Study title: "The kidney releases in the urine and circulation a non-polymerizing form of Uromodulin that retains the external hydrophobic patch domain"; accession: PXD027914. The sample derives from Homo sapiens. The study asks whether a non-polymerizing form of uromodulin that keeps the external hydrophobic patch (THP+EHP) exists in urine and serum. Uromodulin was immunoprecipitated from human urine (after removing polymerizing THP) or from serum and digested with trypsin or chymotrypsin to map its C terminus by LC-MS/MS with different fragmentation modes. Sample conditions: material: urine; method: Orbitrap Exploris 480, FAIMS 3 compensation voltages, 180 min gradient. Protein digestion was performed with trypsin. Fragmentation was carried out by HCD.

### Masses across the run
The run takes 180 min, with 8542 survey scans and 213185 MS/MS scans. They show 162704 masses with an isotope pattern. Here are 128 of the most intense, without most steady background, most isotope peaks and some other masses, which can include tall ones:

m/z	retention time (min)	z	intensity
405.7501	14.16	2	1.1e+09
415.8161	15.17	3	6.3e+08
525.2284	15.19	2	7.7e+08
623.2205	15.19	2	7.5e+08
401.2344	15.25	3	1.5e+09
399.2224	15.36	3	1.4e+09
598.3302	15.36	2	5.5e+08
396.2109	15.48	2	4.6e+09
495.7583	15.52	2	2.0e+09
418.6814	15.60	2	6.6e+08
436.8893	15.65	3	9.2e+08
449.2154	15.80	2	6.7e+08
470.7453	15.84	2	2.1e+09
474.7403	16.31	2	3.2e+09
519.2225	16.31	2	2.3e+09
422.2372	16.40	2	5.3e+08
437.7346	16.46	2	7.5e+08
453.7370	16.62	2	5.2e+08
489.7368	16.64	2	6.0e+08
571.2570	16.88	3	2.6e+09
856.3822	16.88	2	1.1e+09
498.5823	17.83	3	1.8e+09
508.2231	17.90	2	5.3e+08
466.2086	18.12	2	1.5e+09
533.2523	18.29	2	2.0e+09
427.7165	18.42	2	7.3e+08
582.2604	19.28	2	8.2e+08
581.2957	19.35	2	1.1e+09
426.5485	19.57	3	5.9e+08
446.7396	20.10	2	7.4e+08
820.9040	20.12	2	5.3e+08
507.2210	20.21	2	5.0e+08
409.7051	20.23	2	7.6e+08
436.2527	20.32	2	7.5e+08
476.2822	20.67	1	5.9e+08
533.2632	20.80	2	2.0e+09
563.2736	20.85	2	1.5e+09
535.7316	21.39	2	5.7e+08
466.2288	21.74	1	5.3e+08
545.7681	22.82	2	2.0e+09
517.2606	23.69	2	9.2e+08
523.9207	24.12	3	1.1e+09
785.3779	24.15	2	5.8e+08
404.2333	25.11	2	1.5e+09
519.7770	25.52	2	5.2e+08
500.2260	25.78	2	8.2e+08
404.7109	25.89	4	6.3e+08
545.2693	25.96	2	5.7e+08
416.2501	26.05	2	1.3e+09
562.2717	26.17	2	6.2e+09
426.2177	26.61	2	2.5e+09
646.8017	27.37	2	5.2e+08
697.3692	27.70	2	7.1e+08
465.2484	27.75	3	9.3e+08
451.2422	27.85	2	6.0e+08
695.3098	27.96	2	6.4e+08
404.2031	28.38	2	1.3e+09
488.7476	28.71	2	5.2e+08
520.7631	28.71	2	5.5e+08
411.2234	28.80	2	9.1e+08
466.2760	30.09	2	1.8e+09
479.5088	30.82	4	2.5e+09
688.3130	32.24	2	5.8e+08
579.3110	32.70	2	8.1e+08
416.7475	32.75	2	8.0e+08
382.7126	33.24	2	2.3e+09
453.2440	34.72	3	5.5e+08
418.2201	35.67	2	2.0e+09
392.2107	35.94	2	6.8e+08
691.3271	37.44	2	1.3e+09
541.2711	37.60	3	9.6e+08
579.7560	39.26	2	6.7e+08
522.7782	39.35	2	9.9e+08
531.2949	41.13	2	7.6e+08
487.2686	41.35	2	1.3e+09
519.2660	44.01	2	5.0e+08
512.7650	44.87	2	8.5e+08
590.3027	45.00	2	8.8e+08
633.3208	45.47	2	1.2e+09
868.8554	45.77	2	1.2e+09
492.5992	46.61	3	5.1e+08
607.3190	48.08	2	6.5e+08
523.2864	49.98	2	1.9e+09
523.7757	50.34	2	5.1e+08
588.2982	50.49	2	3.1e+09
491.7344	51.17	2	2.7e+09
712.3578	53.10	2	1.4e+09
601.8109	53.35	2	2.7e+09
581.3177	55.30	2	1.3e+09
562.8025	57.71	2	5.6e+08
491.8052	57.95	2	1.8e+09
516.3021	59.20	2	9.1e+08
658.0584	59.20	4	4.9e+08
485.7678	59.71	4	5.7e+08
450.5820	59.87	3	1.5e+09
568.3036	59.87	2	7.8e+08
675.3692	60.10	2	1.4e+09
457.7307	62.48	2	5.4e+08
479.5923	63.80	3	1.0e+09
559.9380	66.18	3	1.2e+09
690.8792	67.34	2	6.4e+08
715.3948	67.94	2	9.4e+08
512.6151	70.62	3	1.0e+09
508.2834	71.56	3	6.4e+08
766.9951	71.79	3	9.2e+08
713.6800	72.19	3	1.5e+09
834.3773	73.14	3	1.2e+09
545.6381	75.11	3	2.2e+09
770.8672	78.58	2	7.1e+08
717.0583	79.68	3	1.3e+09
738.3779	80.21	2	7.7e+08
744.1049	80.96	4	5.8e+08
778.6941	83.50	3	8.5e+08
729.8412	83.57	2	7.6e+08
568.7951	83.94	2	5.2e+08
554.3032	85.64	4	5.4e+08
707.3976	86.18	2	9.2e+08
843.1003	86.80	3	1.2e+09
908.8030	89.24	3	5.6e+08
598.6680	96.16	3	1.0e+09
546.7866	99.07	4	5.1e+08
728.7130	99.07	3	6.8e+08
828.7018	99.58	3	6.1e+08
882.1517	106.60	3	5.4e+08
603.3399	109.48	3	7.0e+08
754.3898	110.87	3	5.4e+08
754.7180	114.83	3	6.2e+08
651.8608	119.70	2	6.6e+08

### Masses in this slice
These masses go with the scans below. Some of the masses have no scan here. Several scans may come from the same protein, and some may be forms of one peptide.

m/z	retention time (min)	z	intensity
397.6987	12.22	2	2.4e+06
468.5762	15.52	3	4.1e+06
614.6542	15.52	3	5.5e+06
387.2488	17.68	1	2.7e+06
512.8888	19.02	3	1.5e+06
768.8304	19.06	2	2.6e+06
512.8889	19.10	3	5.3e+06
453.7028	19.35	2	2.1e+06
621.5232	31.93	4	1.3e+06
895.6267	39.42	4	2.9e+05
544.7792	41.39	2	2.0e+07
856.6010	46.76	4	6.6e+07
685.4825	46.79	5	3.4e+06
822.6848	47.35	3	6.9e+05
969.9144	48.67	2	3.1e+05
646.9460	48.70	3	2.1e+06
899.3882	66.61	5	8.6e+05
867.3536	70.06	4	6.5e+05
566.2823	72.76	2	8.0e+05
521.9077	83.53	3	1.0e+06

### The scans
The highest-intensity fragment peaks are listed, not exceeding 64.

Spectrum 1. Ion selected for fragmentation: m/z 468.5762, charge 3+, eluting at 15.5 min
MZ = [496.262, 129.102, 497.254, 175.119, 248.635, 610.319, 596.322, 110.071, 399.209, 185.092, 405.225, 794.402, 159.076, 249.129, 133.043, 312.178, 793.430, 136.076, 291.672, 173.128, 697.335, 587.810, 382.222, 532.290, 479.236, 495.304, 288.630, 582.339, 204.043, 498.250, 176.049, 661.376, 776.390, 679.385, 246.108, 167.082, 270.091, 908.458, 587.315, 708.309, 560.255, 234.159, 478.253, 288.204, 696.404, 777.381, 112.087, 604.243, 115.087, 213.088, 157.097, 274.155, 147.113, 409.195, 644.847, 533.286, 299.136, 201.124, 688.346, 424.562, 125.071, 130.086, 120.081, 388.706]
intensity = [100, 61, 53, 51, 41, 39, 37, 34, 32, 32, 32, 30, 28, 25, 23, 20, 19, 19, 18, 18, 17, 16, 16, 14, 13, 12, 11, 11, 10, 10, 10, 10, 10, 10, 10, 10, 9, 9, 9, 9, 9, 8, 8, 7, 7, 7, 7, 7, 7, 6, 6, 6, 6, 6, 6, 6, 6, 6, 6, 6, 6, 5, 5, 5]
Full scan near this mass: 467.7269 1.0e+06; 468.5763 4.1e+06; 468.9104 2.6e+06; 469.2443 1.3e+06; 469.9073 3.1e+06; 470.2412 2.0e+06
Match: DPQRIPSNPSHR
Conf.: 0.99
Close rivals: none found
Source protein: EGF-containing fibulin-like extracellular matrix protein 1 (EFEMP1, Q12805)
Marked peaks:
| m/z | ion |
|---|---|
| 175.119 | y1 |
| 312.178 | y2 |
| 399.209 | y3 |
| 496.262 | y4 |
| 248.635 | y4++ |
| 697.335 | y6 |
| 532.290 | y9++ |
| 596.322 | y10++ |
| 644.847 | y11++ |
| 213.088 | b2 |
| 497.254 | b4 |
| 249.129 | b4++ |
| 908.458 | b8 |
| 478.253 | y4-H2O |
| 587.315 | y10-H2O++ |
| 587.810 | y10-NH3++ |
| 479.236 | b4-H2O |
| 777.381 | b7-NH3 |
| 388.706 | b7-H2O++ |
| 185.092 | a2 |
| 299.136 | internal-PSN |
| 382.222 | internal-PQR |
| 495.304 | internal-PQRI |
| 679.385 | internal-PQRIPS |
| 110.071 | imm H |
| 112.087 | imm R-NH3 |

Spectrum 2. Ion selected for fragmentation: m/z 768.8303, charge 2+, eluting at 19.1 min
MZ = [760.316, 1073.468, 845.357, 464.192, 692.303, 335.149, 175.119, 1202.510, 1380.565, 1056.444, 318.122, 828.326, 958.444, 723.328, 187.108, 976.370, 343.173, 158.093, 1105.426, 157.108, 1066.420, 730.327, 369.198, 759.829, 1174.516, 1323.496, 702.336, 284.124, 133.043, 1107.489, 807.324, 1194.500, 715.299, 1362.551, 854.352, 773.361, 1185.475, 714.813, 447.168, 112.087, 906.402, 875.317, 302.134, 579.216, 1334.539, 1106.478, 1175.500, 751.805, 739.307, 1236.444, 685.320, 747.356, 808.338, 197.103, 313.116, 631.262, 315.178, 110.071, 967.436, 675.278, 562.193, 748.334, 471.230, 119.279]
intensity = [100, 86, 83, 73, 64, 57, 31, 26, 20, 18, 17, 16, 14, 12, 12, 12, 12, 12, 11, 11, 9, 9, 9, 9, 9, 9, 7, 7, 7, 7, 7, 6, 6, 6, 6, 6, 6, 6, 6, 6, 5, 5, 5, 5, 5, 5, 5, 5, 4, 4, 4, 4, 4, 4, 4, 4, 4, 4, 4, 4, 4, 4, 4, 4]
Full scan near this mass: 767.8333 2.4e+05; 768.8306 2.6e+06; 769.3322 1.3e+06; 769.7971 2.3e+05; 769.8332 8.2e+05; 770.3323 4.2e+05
Match: RGEQC[+57.0215]VDIDEC[+57.0215]R
Conf.: 0.99
Close rivals: none found
Source protein: a variant or close relative of EGF-containing fibulin-like extracellular matrix protein 1 (EFEMP1, Q12805)
Marked peaks:
| m/z | ion |
|---|---|
| 175.119 | y1 |
| 335.149 | y2 |
| 464.192 | y3 |
| 579.216 | y4 |
| 692.303 | y5 |
| 807.324 | y6 |
| 906.402 | y7 |
| 1066.420 | y8 |
| 1194.500 | y9 |
| 1380.565 | y11 |
| 343.173 | b3 |
| 471.230 | b4 |
| 631.262 | b5 |
| 730.327 | b6 |
| 845.357 | b7 |
| 958.444 | b8 |
| 1073.468 | b9 |
| 1202.510 | b10 |
| 1362.551 | b11 |
| 157.108 | y1-H2O |
| 158.093 | y1-NH3 |
| 318.122 | y2-NH3 |
| 447.168 | y3-NH3 |
| 562.193 | y4-NH3 |
| 675.278 | y5-NH3 |
| 197.103 | b2-NH3 |
| 828.326 | b7-NH3 |
| 1056.444 | b9-NH3 |
| 1185.475 | b10-NH3 |
| 315.178 | a3 |
| 702.336 | a6 |
| 1174.516 | a10 |
| 1334.539 | a11 |
| 759.829 | prec-H2O++ |
| 760.316 | prec-NH3++ |
| 112.087 | imm R-NH3 |
| 133.043 | imm C(cam) |

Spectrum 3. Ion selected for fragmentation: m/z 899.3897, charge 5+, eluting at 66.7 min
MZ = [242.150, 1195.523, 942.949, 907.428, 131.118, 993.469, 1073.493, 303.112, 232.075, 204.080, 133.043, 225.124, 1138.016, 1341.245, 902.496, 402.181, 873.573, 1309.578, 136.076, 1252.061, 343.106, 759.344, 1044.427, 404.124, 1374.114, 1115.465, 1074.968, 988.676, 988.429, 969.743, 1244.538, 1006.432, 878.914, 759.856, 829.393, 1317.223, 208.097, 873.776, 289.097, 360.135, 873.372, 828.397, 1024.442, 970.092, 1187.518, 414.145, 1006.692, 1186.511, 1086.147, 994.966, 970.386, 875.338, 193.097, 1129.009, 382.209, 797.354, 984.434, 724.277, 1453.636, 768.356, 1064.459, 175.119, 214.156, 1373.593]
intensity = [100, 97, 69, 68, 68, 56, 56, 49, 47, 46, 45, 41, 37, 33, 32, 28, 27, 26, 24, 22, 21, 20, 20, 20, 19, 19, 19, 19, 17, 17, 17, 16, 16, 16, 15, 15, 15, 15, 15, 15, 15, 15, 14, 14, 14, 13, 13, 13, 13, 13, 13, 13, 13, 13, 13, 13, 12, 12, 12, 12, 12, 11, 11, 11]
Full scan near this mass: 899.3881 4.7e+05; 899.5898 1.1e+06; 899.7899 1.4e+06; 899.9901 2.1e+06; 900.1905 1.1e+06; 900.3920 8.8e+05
Match: IQC[+57.0215]AAGYEQSEHNVC[+57.0215]QDIDEC[+57.0215]TAGTHNC[+57.0215]RADQVC[+57.0215]INLR
Conf.: 0.99
Close rivals: none found
Source protein: EGF-containing fibulin-like extracellular matrix protein 1 (EFEMP1, Q12805)
Marked peaks:
| m/z | ion |
|---|---|
| 175.119 | y1 |
| 902.496 | y7 |
| 759.856 | y12++ |
| 828.397 | y13++ |
| 878.914 | y14++ |
| 907.428 | y15++ |
| 942.949 | y16++ |
| 993.469 | y17++ |
| 1073.493 | y18++ |
| 1138.016 | y19++ |
| 1195.523 | y20++ |
| 797.354 | y20+++ |
| 1252.061 | y21++ |
| 1309.578 | y22++ |
| 873.372 | y22+++ |
| 1373.593 | y23++ |
| 1453.636 | y24++ |
| 1086.147 | y27+++ |
| 1317.223 | y33+++ |
| 242.150 | b2 |
| 402.181 | b3 |
| 1129.009 | y19-H2O++ |
| 1186.511 | y20-H2O++ |
| 225.124 | b2-NH3 |
| 214.156 | a2 |
| 204.080 | internal-C[+57.0215]A-CO |
| 232.075 | internal-C[+57.0215]A |
| 289.097 | internal-QC[+57.0215] |
| 303.112 | internal-C[+57.0215]AA |
| 360.135 | internal-QC[+57.0215]A |
| 404.124 | internal-C[+57.0215]QD |
| 133.043 | imm C(cam) |
| 136.076 | imm Y |

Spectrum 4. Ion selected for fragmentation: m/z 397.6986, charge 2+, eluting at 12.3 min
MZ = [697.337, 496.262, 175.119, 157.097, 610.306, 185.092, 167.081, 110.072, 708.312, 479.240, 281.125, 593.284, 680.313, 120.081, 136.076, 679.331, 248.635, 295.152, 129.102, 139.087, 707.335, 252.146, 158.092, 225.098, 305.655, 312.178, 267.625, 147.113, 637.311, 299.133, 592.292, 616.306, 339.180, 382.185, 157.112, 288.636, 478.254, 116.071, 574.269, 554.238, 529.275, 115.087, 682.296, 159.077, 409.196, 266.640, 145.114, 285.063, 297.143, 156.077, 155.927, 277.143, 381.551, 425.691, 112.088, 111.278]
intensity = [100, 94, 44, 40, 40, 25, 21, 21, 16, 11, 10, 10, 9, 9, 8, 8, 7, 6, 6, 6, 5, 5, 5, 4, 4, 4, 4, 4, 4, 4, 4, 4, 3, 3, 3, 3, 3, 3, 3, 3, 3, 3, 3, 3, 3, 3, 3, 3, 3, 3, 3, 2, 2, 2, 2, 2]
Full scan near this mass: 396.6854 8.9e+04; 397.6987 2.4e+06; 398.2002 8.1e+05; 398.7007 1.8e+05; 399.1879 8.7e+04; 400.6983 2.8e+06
Relative to scan 1, the neutral mass is about 609.32 Da lighter. Shared peaks include that scan's y1, y2, y4, y4++ and y6. Shifted by that mass: that scan's b8 to 299.133 (b3 here).
Match: PSNPSHR
Conf.: 0.98
Close rivals: none found
Source protein: EGF-containing fibulin-like extracellular matrix protein 1 (EFEMP1, Q12805)
Marked peaks:
| m/z | ion |
|---|---|
| 175.119 | y1 |
| 312.178 | y2 |
| 496.262 | y4 |
| 248.635 | y4++ |
| 610.306 | y5 |
| 305.655 | y5++ |
| 697.337 | y6 |
| 185.092 | b2 |
| 299.133 | b3 |
| 158.092 | y1-NH3 |
| 295.152 | y2-NH3 |
| 382.185 | y3-NH3 |
| 478.254 | y4-H2O |
| 479.240 | y4-NH3 |
| 592.292 | y5-H2O |
| 593.284 | y5-NH3 |
| 297.143 | y5-NH3++ |
| 679.331 | y6-H2O |
| 680.313 | y6-NH3 |
| 167.081 | b2-H2O |
| 281.125 | b3-H2O |
| 157.097 | a2 |
| 225.098 | internal-SH |
| 110.072 | imm H |
| 112.088 | imm R-NH3 |

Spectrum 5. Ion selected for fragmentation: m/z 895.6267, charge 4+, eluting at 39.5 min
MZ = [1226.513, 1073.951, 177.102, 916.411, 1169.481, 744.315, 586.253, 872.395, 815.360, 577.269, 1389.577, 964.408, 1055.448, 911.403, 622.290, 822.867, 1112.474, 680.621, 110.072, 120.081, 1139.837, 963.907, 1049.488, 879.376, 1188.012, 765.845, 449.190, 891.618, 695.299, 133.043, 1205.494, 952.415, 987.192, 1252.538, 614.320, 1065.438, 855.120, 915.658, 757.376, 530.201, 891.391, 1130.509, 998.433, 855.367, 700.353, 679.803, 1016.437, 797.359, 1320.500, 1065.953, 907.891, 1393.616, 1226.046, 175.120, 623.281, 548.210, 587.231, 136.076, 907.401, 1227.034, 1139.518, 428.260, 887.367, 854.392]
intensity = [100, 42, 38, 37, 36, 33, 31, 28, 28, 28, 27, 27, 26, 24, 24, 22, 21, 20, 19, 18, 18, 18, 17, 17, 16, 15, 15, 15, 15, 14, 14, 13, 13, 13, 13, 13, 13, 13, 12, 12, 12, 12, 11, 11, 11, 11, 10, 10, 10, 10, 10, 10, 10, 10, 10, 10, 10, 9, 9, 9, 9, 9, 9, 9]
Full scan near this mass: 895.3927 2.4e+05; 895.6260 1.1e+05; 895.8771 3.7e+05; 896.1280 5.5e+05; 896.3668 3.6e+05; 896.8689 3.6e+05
Match: RIQC[+57.0215]AAGYEQSEHNVC[+57.0215]QDIDEC[+57.0215]TAGTHNC[+57.0215]R
Conf.: 0.99
Close rivals: none found
Source protein: EGF-containing fibulin-like extracellular matrix protein 1 (EFEMP1, Q12805)
Marked peaks:
| m/z | ion |
|---|---|
| 175.120 | y1 |
| 449.190 | y3 |
| 586.253 | y4 |
| 744.315 | y6 |
| 815.360 | y7 |
| 916.411 | y8 |
| 1205.494 | y10 |
| 1320.500 | y11 |
| 887.367 | y22+++ |
| 700.353 | b6 |
| 757.376 | b7 |
| 1049.488 | b9 |
| 1393.616 | b12 |
| 765.845 | b13++ |
| 822.867 | b14++ |
| 872.395 | b15++ |
| 952.415 | b16++ |
| 1016.437 | b17++ |
| 1073.951 | b18++ |
| 1130.509 | b19++ |
| 1188.012 | b20++ |
| 1252.538 | b21++ |
| 797.359 | y7-H2O |
| 530.201 | y9-NH3++ |
| 1065.438 | b18-NH3++ |
| 110.072 | imm H |
| 133.043 | imm C(cam) |
| 136.076 | imm Y |

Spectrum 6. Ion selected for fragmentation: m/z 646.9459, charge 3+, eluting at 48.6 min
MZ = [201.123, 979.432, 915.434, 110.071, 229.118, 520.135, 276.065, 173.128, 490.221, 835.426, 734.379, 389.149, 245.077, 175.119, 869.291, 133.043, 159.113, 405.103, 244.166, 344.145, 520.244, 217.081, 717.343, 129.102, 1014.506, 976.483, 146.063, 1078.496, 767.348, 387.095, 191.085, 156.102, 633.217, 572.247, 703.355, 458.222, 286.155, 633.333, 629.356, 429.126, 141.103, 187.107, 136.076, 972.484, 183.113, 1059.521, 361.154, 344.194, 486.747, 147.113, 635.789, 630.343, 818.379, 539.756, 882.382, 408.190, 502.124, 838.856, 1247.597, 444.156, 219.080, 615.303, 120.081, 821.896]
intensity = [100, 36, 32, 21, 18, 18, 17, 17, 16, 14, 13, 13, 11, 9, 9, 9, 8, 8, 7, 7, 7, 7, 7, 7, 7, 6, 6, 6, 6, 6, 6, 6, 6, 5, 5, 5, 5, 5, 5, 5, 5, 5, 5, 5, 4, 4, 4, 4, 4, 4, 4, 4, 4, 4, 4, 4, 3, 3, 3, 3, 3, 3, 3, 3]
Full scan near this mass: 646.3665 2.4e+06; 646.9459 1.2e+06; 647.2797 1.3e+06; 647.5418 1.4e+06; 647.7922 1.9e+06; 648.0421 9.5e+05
Match: DIDEC[+57.0215]DIVPDAC[+57.0215]KGGM[+15.9949]K
Conf.: 0.99
Close rivals: none found
Source protein: EGF-containing fibulin-like extracellular matrix protein 1 (EFEMP1, Q12805)
Marked peaks:
| m/z | ion |
|---|---|
| 147.113 | y1 |
| 408.190 | y4 |
| 767.348 | y7 |
| 882.382 | y8 |
| 979.432 | y9 |
| 490.221 | y9++ |
| 1078.496 | y10 |
| 539.756 | y10++ |
| 229.118 | b2 |
| 344.145 | b3 |
| 633.217 | b5 |
| 129.102 | y1-H2O |
| 344.194 | y4-CH4SO |
| 703.355 | y7-CH4SO |
| 818.379 | y8-CH4SO |
| 915.434 | y9-CH4SO |
| 458.222 | y9-CH4SO++ |
| 1014.506 | y10-CH4SO |
| 201.123 | a2 |
| 389.149 | internal-C[+57.0215]DI |
| 444.156 | internal-PDAC[+57.0215] |
| 520.135 | internal-DEC[+57.0215]D |
| 572.247 | internal-PDAC[+57.0215]K |
| 133.043 | imm C(cam) |
Probably mixed in: M[+15.9949]SGEC[+57.0215]APNVSVSVSTSHTTISGGGSR, 4+, precursor 646.05. Ions: y1 175.119, y6 520.244, y7 633.333, y8 734.379, y9 835.426, y10 972.484, y11 1059.521, y13 1247.597

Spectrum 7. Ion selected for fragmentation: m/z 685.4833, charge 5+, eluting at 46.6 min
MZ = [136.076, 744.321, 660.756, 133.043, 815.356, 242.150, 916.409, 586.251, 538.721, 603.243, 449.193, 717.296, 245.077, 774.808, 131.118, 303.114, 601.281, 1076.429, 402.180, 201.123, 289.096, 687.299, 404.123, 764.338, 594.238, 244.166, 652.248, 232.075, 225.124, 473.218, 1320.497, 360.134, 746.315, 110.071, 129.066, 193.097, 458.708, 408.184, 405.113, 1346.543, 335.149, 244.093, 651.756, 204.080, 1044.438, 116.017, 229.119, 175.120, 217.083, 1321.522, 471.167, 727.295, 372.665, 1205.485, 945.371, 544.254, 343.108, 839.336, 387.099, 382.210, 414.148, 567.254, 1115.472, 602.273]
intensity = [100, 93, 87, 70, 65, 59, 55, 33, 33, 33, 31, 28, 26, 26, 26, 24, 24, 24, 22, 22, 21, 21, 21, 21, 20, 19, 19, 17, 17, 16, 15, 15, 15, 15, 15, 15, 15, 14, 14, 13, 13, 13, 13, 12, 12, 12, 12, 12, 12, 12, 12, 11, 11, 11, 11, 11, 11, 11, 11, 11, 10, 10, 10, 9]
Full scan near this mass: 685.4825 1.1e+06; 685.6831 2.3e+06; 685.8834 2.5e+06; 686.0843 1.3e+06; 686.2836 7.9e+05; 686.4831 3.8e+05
Compared with scan 5, the neutral mass is about 156.10 Da lighter. Shared peaks include scan 5's y1, y3, y4, y6, y7, y8, y10 and y11. Shifted by that mass: scan 5's b6 to 544.254 (b5 here), b7 to 601.281 (b6 here).
Match: IQC[+57.0215]AAGYEQSEHNVC[+57.0215]QDIDEC[+57.0215]TAGTHNC[+57.0215]R
Conf.: 0.99
Close rivals: none found
Source protein: EGF-containing fibulin-like extracellular matrix protein 1 (EFEMP1, Q12805)
Marked peaks:
| m/z | ion |
|---|---|
| 175.120 | y1 |
| 335.149 | y2 |
| 449.193 | y3 |
| 586.251 | y4 |
| 687.299 | y5 |
| 744.321 | y6 |
| 372.665 | y6++ |
| 815.356 | y7 |
| 408.184 | y7++ |
| 916.409 | y8 |
| 458.708 | y8++ |
| 1076.429 | y9 |
| 538.721 | y9++ |
| 1205.485 | y10 |
| 603.243 | y10++ |
| 1320.497 | y11 |
| 660.756 | y11++ |
| 717.296 | y12++ |
| 774.808 | y13++ |
| 242.150 | b2 |
| 402.180 | b3 |
| 473.218 | b4 |
| 544.254 | b5 |
| 601.281 | b6 |
| 764.338 | b7 |
| 727.295 | y6-NH3 |
| 594.238 | y10-H2O++ |
| 651.756 | y11-H2O++ |
| 652.248 | y11-NH3++ |
| 1321.522 | y22-H2O++ |
| 225.124 | b2-NH3 |
| 129.066 | internal-AG |
| 201.123 | internal-DI-CO |
| 204.080 | internal-C[+57.0215]A-CO |
| 217.083 | internal-SE |
| 229.119 | internal-DI |
| 232.075 | internal-C[+57.0215]A |
| 244.093 | internal-QD |
| 245.077 | internal-DE |
| 289.096 | internal-QC[+57.0215] |
| 303.114 | internal-C[+57.0215]AA |
| 360.134 | internal-QC[+57.0215]A |
| 404.123 | internal-C[+57.0215]QD |
| 110.071 | imm H |
| 133.043 | imm C(cam) |
| 136.076 | imm Y |

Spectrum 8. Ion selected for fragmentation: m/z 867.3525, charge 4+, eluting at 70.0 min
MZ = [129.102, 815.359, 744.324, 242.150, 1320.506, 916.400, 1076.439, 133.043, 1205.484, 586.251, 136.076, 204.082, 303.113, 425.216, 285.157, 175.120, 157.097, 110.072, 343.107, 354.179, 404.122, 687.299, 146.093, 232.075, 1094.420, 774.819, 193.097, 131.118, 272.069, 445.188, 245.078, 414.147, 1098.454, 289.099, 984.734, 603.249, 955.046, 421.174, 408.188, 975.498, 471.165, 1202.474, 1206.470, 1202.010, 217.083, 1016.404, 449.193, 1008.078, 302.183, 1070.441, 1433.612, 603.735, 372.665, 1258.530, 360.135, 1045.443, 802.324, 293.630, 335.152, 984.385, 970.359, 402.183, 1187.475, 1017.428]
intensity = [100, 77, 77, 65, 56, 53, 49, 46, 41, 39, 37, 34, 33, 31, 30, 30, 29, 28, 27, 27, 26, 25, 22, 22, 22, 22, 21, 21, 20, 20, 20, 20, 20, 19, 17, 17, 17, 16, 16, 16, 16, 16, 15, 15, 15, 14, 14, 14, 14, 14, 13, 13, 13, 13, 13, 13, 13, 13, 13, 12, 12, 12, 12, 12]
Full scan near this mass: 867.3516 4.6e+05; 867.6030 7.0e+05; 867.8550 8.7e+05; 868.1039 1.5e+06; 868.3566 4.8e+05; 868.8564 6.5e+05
Relative to scan 7, the neutral mass is about 43.00 Da heavier. The peaks in common include that scan's y7, y7++, y8, y9, y10, y10++, y11 and y13++. Moved by the same mass: that scan's b2 to 285.157, b3 to 445.188.
Match: [+43.0058]-IQC[+57.0215]AAGYEQSEHNVC[+57.0215]QDIDEC[+57.0215]TAGTHNC[+57.0215]R
Conf.: 0.70
Close rivals: none found
Source protein: EGF-containing fibulin-like extracellular matrix protein 1 (EFEMP1, Q12805), if the peptide is right
Marked peaks:
| m/z | ion |
|---|---|
| 175.120 | y1 |
| 335.152 | y2 |
| 449.193 | y3 |
| 586.251 | y4 |
| 293.630 | y4++ |
| 687.299 | y5 |
| 744.324 | y6 |
| 372.665 | y6++ |
| 815.359 | y7 |
| 408.188 | y7++ |
| 916.400 | y8 |
| 1076.439 | y9 |
| 1205.484 | y10 |
| 603.249 | y10++ |
| 1320.506 | y11 |
| 1433.612 | y12 |
| 774.819 | y13++ |
| 1008.078 | y26+++ |
| 157.097 | b1 |
| 285.157 | b2 |
| 445.188 | b3 |
| 1187.475 | y10-H2O |
| 1016.404 | y17-H2O++ |
| 129.102 | a1 |
| 204.082 | internal-C[+57.0215]A-CO |
| 217.083 | internal-SE |
| 232.075 | internal-C[+57.0215]A |
| 245.078 | internal-DE |
| 289.099 | internal-QC[+57.0215] |
| 303.113 | internal-C[+57.0215]AA |
| 360.135 | internal-QC[+57.0215]A |
| 404.122 | internal-C[+57.0215]QD |
| 421.174 | internal-YEQ |
| 110.072 | imm H |
| 133.043 | imm C(cam) |
| 136.076 | imm Y |

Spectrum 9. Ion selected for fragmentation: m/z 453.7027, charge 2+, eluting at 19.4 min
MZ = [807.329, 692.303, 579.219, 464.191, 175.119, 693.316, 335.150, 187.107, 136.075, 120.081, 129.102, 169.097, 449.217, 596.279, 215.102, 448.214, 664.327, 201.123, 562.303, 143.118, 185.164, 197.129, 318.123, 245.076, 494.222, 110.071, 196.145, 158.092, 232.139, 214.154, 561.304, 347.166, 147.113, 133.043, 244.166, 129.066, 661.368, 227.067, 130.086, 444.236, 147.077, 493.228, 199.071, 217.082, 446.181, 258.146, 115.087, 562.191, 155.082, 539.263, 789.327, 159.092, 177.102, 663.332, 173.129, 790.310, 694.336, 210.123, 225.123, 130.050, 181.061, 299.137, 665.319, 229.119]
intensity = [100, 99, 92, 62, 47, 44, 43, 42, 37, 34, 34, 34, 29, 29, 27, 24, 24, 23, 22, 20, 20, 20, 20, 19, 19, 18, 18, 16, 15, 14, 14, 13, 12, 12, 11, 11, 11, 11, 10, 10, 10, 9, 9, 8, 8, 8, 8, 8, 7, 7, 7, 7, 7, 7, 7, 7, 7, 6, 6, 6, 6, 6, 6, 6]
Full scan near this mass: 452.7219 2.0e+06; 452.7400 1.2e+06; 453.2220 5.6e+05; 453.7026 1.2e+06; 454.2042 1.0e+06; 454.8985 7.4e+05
Relative to scan 2, this peptide measures about 630.26 Da lighter. Recurring here: scan 2's y1, y2, y3, y4, y5 and y6. Shifted by that mass: scan 2's b7 to 215.102 (b2 here).
Match: VDIDEC[+57.0215]R
Conf.: 0.99
Close rivals: none found
Source protein: a variant or close relative of EGF-containing fibulin-like extracellular matrix protein 1 (EFEMP1, Q12805)
Marked peaks:
| m/z | ion |
|---|---|
| 175.119 | y1 |
| 335.150 | y2 |
| 464.191 | y3 |
| 579.219 | y4 |
| 692.303 | y5 |
| 807.329 | y6 |
| 215.102 | b2 |
| 158.092 | y1-NH3 |
| 318.123 | y2-NH3 |
| 446.181 | y3-H2O |
| 562.191 | y4-NH3 |
| 790.310 | y6-NH3 |
| 187.107 | a2 |
| 201.123 | internal-DI-CO |
| 217.082 | internal-DE-CO |
| 227.067 | internal-DE-H2O |
| 229.119 | internal-DI |
| 245.076 | internal-DE |
| 133.043 | imm C(cam) |

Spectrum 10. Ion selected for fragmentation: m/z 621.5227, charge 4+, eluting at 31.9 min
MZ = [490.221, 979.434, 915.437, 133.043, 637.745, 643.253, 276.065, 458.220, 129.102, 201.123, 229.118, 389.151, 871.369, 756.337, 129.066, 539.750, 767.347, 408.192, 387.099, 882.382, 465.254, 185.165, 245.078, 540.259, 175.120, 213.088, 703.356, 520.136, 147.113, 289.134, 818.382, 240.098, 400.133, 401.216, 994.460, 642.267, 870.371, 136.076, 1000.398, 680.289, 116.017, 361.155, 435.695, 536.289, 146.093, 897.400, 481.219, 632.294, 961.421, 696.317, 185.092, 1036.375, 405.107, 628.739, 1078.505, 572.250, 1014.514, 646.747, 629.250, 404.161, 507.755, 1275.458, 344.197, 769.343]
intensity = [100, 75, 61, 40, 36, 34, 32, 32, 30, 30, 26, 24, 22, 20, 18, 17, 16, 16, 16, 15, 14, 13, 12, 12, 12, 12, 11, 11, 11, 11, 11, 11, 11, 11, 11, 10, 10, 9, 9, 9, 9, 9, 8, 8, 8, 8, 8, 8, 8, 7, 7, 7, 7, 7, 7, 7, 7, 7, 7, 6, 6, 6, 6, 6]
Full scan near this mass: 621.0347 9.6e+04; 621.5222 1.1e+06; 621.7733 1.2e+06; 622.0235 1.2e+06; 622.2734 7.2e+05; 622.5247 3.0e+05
Against scan 6, the neutral mass is about 544.25 Da heavier. The peaks in common include that scan's y1, y4, y7, y8, y9, y9++, y10 and y10++.
Match: QQC[+57.0215]KDIDEC[+57.0215]DIVPDAC[+57.0215]KGGM[+15.9949]K
Conf.: 0.90
Close rivals: none found
Source protein: EGF-containing fibulin-like extracellular matrix protein 1 (EFEMP1, Q12805)
Marked peaks:
| m/z | ion |
|---|---|
| 147.113 | y1 |
| 408.192 | y4 |
| 536.289 | y5 |
| 696.317 | y6 |
| 767.347 | y7 |
| 882.382 | y8 |
| 979.434 | y9 |
| 490.221 | y9++ |
| 1078.505 | y10 |
| 539.750 | y10++ |
| 646.747 | b10++ |
| 129.102 | y1-H2O |
| 703.356 | y7-CH4SO |
| 818.382 | y8-CH4SO |
| 915.437 | y9-CH4SO |
| 961.421 | y9-H2O |
| 458.220 | y9-CH4SO++ |
| 481.219 | y9-H2O++ |
| 507.755 | y10-CH4SO++ |
| 240.098 | b2-NH3 |
| 400.133 | b3-NH3 |
| 642.267 | b5-H2O |
| 643.253 | b5-NH3 |
| 756.337 | b6-NH3 |
| 870.371 | b7-H2O |
| 871.369 | b7-NH3 |
| 435.695 | b7-H2O++ |
| 1000.398 | b8-NH3 |
| 1275.458 | b10-NH3 |
| 637.745 | b10-H2O++ |
| 185.092 | internal-PD-CO |
| 201.123 | internal-DI-CO |
| 213.088 | internal-PD |
| 229.118 | internal-DI |
| 245.078 | internal-DE |
| 276.065 | internal-C[+57.0215]D |
| 289.134 | internal-C[+57.0215]K |
| 387.099 | internal-DEC[+57.0215]-H2O |
| 389.151 | internal-C[+57.0215]DI |
| 404.161 | internal-C[+57.0215]KD |
| 405.107 | internal-DEC[+57.0215] |
| 520.136 | internal-DEC[+57.0215]D |
| 572.250 | internal-PDAC[+57.0215]K |
| 133.043 | imm C(cam) |

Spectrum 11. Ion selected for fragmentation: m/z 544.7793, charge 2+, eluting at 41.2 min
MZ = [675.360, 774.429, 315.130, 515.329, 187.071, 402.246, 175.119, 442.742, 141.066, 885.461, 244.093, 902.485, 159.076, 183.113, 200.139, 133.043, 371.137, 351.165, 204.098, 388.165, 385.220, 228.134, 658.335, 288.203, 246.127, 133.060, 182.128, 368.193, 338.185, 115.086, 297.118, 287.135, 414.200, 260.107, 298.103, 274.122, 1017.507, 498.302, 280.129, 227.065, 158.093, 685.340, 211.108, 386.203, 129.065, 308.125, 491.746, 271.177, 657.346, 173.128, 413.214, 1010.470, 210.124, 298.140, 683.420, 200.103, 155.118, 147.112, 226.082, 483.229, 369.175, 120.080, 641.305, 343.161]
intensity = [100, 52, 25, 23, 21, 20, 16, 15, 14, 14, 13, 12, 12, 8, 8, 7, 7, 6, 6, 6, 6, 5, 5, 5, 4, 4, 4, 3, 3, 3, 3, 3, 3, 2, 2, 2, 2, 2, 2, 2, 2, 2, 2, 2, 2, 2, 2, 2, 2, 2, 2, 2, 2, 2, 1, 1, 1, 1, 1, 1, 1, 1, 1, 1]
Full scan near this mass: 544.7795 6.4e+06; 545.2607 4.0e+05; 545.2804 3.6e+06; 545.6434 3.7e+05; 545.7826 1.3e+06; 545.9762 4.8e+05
Match: ADQVC[+57.0215]INLR
Conf.: 0.99
Close rivals: none found
Source protein: EGF-containing fibulin-like extracellular matrix protein 1 (EFEMP1, Q12805)
Marked peaks:
| m/z | ion |
|---|---|
| 175.119 | y1 |
| 288.203 | y2 |
| 402.246 | y3 |
| 515.329 | y4 |
| 675.360 | y5 |
| 338.185 | y5++ |
| 774.429 | y6 |
| 902.485 | y7 |
| 1017.507 | y8 |
| 187.071 | b2 |
| 315.130 | b3 |
| 414.200 | b4 |
| 158.093 | y1-NH3 |
| 271.177 | y2-NH3 |
| 385.220 | y3-NH3 |
| 498.302 | y4-NH3 |
| 658.335 | y5-NH3 |
| 885.461 | y7-NH3 |
| 297.118 | b3-H2O |
| 298.103 | b3-NH3 |
| 159.076 | a2 |
| 287.135 | a3 |
| 386.203 | a4 |
| 200.139 | internal-QV-CO |
| 228.134 | internal-QV |
| 244.093 | internal-DQ |
| 246.127 | internal-C[+57.0215]I-CO |
| 260.107 | internal-VC[+57.0215] |
| 274.122 | internal-C[+57.0215]I |
| 343.161 | internal-DQV |
| 388.165 | internal-QVC[+57.0215] |
| 133.043 | imm C(cam) |

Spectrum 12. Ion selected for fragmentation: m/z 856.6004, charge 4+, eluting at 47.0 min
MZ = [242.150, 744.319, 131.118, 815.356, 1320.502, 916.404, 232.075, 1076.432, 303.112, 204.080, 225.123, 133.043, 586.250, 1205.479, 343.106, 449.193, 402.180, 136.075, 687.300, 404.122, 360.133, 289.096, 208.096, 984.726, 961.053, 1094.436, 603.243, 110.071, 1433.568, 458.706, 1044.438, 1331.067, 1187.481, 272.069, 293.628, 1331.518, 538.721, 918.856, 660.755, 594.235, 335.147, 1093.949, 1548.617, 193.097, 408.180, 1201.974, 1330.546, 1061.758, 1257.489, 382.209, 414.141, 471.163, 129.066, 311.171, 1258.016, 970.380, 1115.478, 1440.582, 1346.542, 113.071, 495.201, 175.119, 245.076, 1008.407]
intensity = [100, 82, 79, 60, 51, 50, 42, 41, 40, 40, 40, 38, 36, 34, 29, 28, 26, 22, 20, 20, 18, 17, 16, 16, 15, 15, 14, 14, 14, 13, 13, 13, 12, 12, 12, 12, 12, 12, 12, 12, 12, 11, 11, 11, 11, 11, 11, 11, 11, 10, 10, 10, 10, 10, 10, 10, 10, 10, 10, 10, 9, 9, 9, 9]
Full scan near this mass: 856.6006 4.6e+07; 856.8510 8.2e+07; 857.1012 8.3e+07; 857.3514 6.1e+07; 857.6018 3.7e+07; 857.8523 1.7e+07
The same neutral mass as scan 7, at another charge and at about the same time. Shared peaks include that scan's y8, y8++, y9, y9++, y10, y10++, y11 and y11++.
Match: IQC[+57.0215]AAGYEQSEHNVC[+57.0215]QDIDEC[+57.0215]TAGTHNC[+57.0215]R
Conf.: 0.99
Close rivals: none found
Source protein: EGF-containing fibulin-like extracellular matrix protein 1 (EFEMP1, Q12805)
Marked peaks:
| m/z | ion |
|---|---|
| 175.119 | y1 |
| 335.147 | y2 |
| 449.193 | y3 |
| 586.250 | y4 |
| 293.628 | y4++ |
| 687.300 | y5 |
| 744.319 | y6 |
| 815.356 | y7 |
| 408.180 | y7++ |
| 916.404 | y8 |
| 458.706 | y8++ |
| 1076.432 | y9 |
| 538.721 | y9++ |
| 1205.479 | y10 |
| 603.243 | y10++ |
| 1320.502 | y11 |
| 660.755 | y11++ |
| 1548.617 | y13 |
| 918.856 | y15++ |
| 1093.949 | y18++ |
| 1201.974 | y20++ |
| 1440.582 | y24++ |
| 242.150 | b2 |
| 402.180 | b3 |
| 594.235 | y10-H2O++ |
| 1257.489 | y21-NH3++ |
| 225.123 | b2-NH3 |
| 129.066 | internal-AG |
| 204.080 | internal-C[+57.0215]A-CO |
| 232.075 | internal-C[+57.0215]A |
| 245.076 | internal-DE |
| 289.096 | internal-QC[+57.0215] |
| 303.112 | internal-C[+57.0215]AA |
| 360.133 | internal-QC[+57.0215]A |
| 404.122 | internal-C[+57.0215]QD |
| 110.071 | imm H |
| 133.043 | imm C(cam) |
| 136.075 | imm Y |

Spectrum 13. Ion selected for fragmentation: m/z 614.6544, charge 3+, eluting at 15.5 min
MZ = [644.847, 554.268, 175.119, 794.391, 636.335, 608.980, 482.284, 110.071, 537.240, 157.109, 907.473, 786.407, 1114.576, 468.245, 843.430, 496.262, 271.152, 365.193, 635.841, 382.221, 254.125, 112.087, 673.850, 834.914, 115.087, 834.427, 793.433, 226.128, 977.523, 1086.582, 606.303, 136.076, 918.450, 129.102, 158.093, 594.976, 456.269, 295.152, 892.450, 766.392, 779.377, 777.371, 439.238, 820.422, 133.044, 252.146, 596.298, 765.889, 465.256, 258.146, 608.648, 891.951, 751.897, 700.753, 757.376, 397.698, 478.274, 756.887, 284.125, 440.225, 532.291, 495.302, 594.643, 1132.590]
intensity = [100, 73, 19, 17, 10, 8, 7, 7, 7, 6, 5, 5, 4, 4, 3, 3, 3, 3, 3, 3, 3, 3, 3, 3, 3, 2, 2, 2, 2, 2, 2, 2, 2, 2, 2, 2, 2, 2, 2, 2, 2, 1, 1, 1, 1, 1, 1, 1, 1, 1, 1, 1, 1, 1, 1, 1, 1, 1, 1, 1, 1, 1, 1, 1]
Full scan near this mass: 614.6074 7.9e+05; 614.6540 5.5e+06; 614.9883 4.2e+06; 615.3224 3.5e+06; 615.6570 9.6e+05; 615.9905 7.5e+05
Compared with scan 1, the neutral mass is about 438.23 Da heavier. The two peak together, so the shorter may have broken off the longer in the ion source. The peaks in common include that scan's y1, y4, y9++ and y11++. Moved by the same mass, divided by the ion's charge: that scan's b4++ to 468.245 (b8++ here).
Match: RNPADPQRIPSNPSHR
Conf.: 0.99
Close rivals: none found
Source protein: EGF-containing fibulin-like extracellular matrix protein 1 (EFEMP1, Q12805)
Marked peaks:
| m/z | ion |
|---|---|
| 175.119 | y1 |
| 496.262 | y4 |
| 794.391 | y7 |
| 397.698 | y7++ |
| 907.473 | y8 |
| 532.291 | y9++ |
| 644.847 | y11++ |
| 786.407 | y14++ |
| 843.430 | y15++ |
| 271.152 | b2 |
| 439.238 | b4 |
| 554.268 | b5 |
| 779.377 | b7 |
| 468.245 | b8++ |
| 673.850 | b12++ |
| 765.889 | b14++ |
| 834.427 | b15++ |
| 157.109 | y1-H2O |
| 158.093 | y1-NH3 |
| 295.152 | y2-NH3 |
| 777.371 | y7-NH3 |
| 635.841 | y11-H2O++ |
| 636.335 | y11-NH3++ |
| 834.914 | y15-NH3++ |
| 254.125 | b2-NH3 |
| 537.240 | b5-NH3 |
| 918.450 | b8-NH3 |
| 756.887 | b14-H2O++ |
| 757.376 | b14-NH3++ |
| 608.648 | prec-H2O+++ |
| 608.980 | prec-NH3+++ |
| 284.125 | internal-PAD |
| 382.221 | internal-PQR |
| 495.302 | internal-PQRI |
| 110.071 | imm H |
| 112.087 | imm R-NH3 |
| 766.392 | b14++ iso1 |

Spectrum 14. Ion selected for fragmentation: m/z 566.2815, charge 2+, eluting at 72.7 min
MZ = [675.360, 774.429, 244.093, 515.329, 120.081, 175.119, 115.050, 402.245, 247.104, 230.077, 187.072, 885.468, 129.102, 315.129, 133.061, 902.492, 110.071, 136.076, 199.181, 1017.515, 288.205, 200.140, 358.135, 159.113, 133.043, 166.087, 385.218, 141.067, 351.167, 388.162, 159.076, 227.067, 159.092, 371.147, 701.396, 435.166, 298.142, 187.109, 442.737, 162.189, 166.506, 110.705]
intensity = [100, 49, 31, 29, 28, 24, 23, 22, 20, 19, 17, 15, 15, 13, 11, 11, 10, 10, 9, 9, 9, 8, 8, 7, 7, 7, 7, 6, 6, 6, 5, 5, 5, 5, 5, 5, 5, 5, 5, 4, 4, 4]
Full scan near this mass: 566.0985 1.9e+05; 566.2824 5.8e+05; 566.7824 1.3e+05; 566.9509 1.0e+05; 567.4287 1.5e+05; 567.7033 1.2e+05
Relative to scan 11, this peptide measures about 43.00 Da heavier. Recurring here: scan 11's y1, y2, y3, y4, y5, y6, y7 and y8. Moved by the same mass: that scan's b2 to 230.077, b3 to 358.135.
Match: [+43.0058]-ADQVC[+57.0215]INLR
Conf.: 0.90
Close rivals: none found
Source protein: EGF-containing fibulin-like extracellular matrix protein 1 (EFEMP1, Q12805)
Marked peaks:
| m/z | ion |
|---|---|
| 175.119 | y1 |
| 288.205 | y2 |
| 402.245 | y3 |
| 515.329 | y4 |
| 675.360 | y5 |
| 774.429 | y6 |
| 902.492 | y7 |
| 1017.515 | y8 |
| 115.050 | b1 |
| 230.077 | b2 |
| 358.135 | b3 |
| 385.218 | y3-NH3 |
| 885.468 | y7-NH3 |
| 244.093 | internal-DQ |
| 388.162 | internal-QVC[+57.0215] |
| 133.043 | imm C(cam) |

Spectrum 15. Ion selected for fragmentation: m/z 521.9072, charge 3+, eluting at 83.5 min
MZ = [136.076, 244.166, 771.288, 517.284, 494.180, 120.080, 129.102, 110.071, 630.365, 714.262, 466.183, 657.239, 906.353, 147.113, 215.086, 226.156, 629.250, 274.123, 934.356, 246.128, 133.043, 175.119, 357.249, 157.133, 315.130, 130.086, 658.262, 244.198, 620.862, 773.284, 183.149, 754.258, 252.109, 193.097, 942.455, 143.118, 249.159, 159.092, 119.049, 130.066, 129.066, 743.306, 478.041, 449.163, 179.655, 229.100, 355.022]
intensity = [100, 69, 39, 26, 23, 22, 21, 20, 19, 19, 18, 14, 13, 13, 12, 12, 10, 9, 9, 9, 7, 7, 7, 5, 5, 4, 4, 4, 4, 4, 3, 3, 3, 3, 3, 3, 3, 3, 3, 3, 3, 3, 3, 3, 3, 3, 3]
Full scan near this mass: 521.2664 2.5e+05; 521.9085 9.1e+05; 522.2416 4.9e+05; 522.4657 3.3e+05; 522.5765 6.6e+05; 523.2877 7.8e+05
Match: C[+57.0215]VN[-17.0265]HYGGYLC[+57.0215]LPK
Conf.: 0.70
Close rivals: none found
Source protein: EGF-containing fibulin-like extracellular matrix protein 1 (EFEMP1, Q12805), if the peptide is right
Marked peaks:
| m/z | ion |
|---|---|
| 147.113 | y1 |
| 244.166 | y2 |
| 357.249 | y3 |
| 517.284 | y4 |
| 630.365 | y5 |
| 494.180 | b4 |
| 657.239 | b5 |
| 714.262 | b6 |
| 771.288 | b7 |
| 934.356 | b8 |
| 129.102 | y1-H2O |
| 130.086 | y1-NH3 |
| 226.156 | y2-H2O |
| 754.258 | b7-NH3 |
| 133.043 | a1 |
| 466.183 | a4 |
| 629.250 | a5 |
| 906.353 | a8 |
| 246.128 | internal-LC[+57.0215]-CO |
| 274.123 | internal-LC[+57.0215] |
| 110.071 | imm H |
| 136.076 | imm Y |

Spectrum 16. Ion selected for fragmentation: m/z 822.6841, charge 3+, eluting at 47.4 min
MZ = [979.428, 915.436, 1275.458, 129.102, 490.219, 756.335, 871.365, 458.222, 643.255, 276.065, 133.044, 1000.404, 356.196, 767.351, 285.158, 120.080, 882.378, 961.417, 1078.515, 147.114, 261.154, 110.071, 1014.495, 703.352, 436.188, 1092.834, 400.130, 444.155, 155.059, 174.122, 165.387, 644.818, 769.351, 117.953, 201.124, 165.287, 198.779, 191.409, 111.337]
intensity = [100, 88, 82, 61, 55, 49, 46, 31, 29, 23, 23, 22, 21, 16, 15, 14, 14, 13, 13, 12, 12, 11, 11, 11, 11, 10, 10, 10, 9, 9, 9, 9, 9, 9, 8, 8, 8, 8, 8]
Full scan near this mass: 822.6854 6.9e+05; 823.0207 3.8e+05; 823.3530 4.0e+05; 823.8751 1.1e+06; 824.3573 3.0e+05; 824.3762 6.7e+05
Relative to scan 10, this peptide measures about 17.03 Da lighter. Recurring here: that scan's y1, y7, y8, y9, y9++ and y10.
Match: [-17.0265]-QQC[+57.0215]KDIDEC[+57.0215]DIVPDAC[+57.0215]KGGM[+15.9949]K
Conf.: 0.99
Close rivals: none found
Source protein: EGF-containing fibulin-like extracellular matrix protein 1 (EFEMP1, Q12805)
Marked peaks:
| m/z | ion |
|---|---|
| 147.114 | y1 |
| 767.351 | y7 |
| 882.378 | y8 |
| 979.428 | y9 |
| 490.219 | y9++ |
| 1078.515 | y10 |
| 400.130 | b3 |
| 643.255 | b5 |
| 756.335 | b6 |
| 871.365 | b7 |
| 436.188 | b7++ |
| 1000.404 | b8 |
| 1275.458 | b10 |
| 129.102 | y1-H2O |
| 703.352 | y7-CH4SO |
| 915.436 | y9-CH4SO |
| 961.417 | y9-H2O |
| 458.222 | y9-CH4SO++ |
| 276.065 | internal-C[+57.0215]D |
| 444.155 | internal-PDAC[+57.0215] |
| 133.044 | imm C(cam) |

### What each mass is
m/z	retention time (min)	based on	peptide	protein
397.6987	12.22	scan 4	PSNPSHR	EFEMP1
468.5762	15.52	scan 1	DPQRIPSNPSHR	EFEMP1
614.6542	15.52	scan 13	RNPADPQRIPSNPSHR	EFEMP1
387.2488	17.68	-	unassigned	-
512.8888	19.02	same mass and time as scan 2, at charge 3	RGEQC[+57.0215]VDIDEC[+57.0215]R	a variant or close relative of EFEMP1
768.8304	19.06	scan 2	RGEQC[+57.0215]VDIDEC[+57.0215]R	a variant or close relative of EFEMP1
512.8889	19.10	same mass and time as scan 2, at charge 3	RGEQC[+57.0215]VDIDEC[+57.0215]R	a variant or close relative of EFEMP1
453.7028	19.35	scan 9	VDIDEC[+57.0215]R	a variant or close relative of EFEMP1
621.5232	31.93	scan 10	QQC[+57.0215]KDIDEC[+57.0215]DIVPDAC[+57.0215]KGGM[+15.9949]K	EFEMP1
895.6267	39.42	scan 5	RIQC[+57.0215]AAGYEQSEHNVC[+57.0215]QDIDEC[+57.0215]TAGTHNC[+57.0215]R	EFEMP1
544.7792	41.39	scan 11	ADQVC[+57.0215]INLR	EFEMP1
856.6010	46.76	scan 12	IQC[+57.0215]AAGYEQSEHNVC[+57.0215]QDIDEC[+57.0215]TAGTHNC[+57.0215]R	EFEMP1
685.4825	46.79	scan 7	IQC[+57.0215]AAGYEQSEHNVC[+57.0215]QDIDEC[+57.0215]TAGTHNC[+57.0215]R	EFEMP1
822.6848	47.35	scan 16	[-17.0265]-QQC[+57.0215]KDIDEC[+57.0215]DIVPDAC[+57.0215]KGGM[+15.9949]K	EFEMP1
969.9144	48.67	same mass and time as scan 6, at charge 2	DIDEC[+57.0215]DIVPDAC[+57.0215]KGGM[+15.9949]K	EFEMP1
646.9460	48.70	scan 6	DIDEC[+57.0215]DIVPDAC[+57.0215]KGGM[+15.9949]K	EFEMP1
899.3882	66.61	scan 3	IQC[+57.0215]AAGYEQSEHNVC[+57.0215]QDIDEC[+57.0215]TAGTHNC[+57.0215]RADQVC[+57.0215]INLR	EFEMP1
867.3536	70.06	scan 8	[+43.0058]-IQC[+57.0215]AAGYEQSEHNVC[+57.0215]QDIDEC[+57.0215]TAGTHNC[+57.0215]R (uncertain)	EFEMP1, if the peptide is right
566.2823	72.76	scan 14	[+43.0058]-ADQVC[+57.0215]INLR	EFEMP1
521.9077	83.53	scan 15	C[+57.0215]VN[-17.0265]HYGGYLC[+57.0215]LPK (uncertain)	EFEMP1, if the peptide is right

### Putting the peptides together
- Scans 1, 2, 3, 4, 5, 6, 7, 9, 10, 11, 12, 13, 14 and 16: 11 peptides of EGF-containing fibulin-like extracellular matrix protein 1 (EFEMP1, Q12805) or of its close relatives. Scans 8 and 15 may belong here too.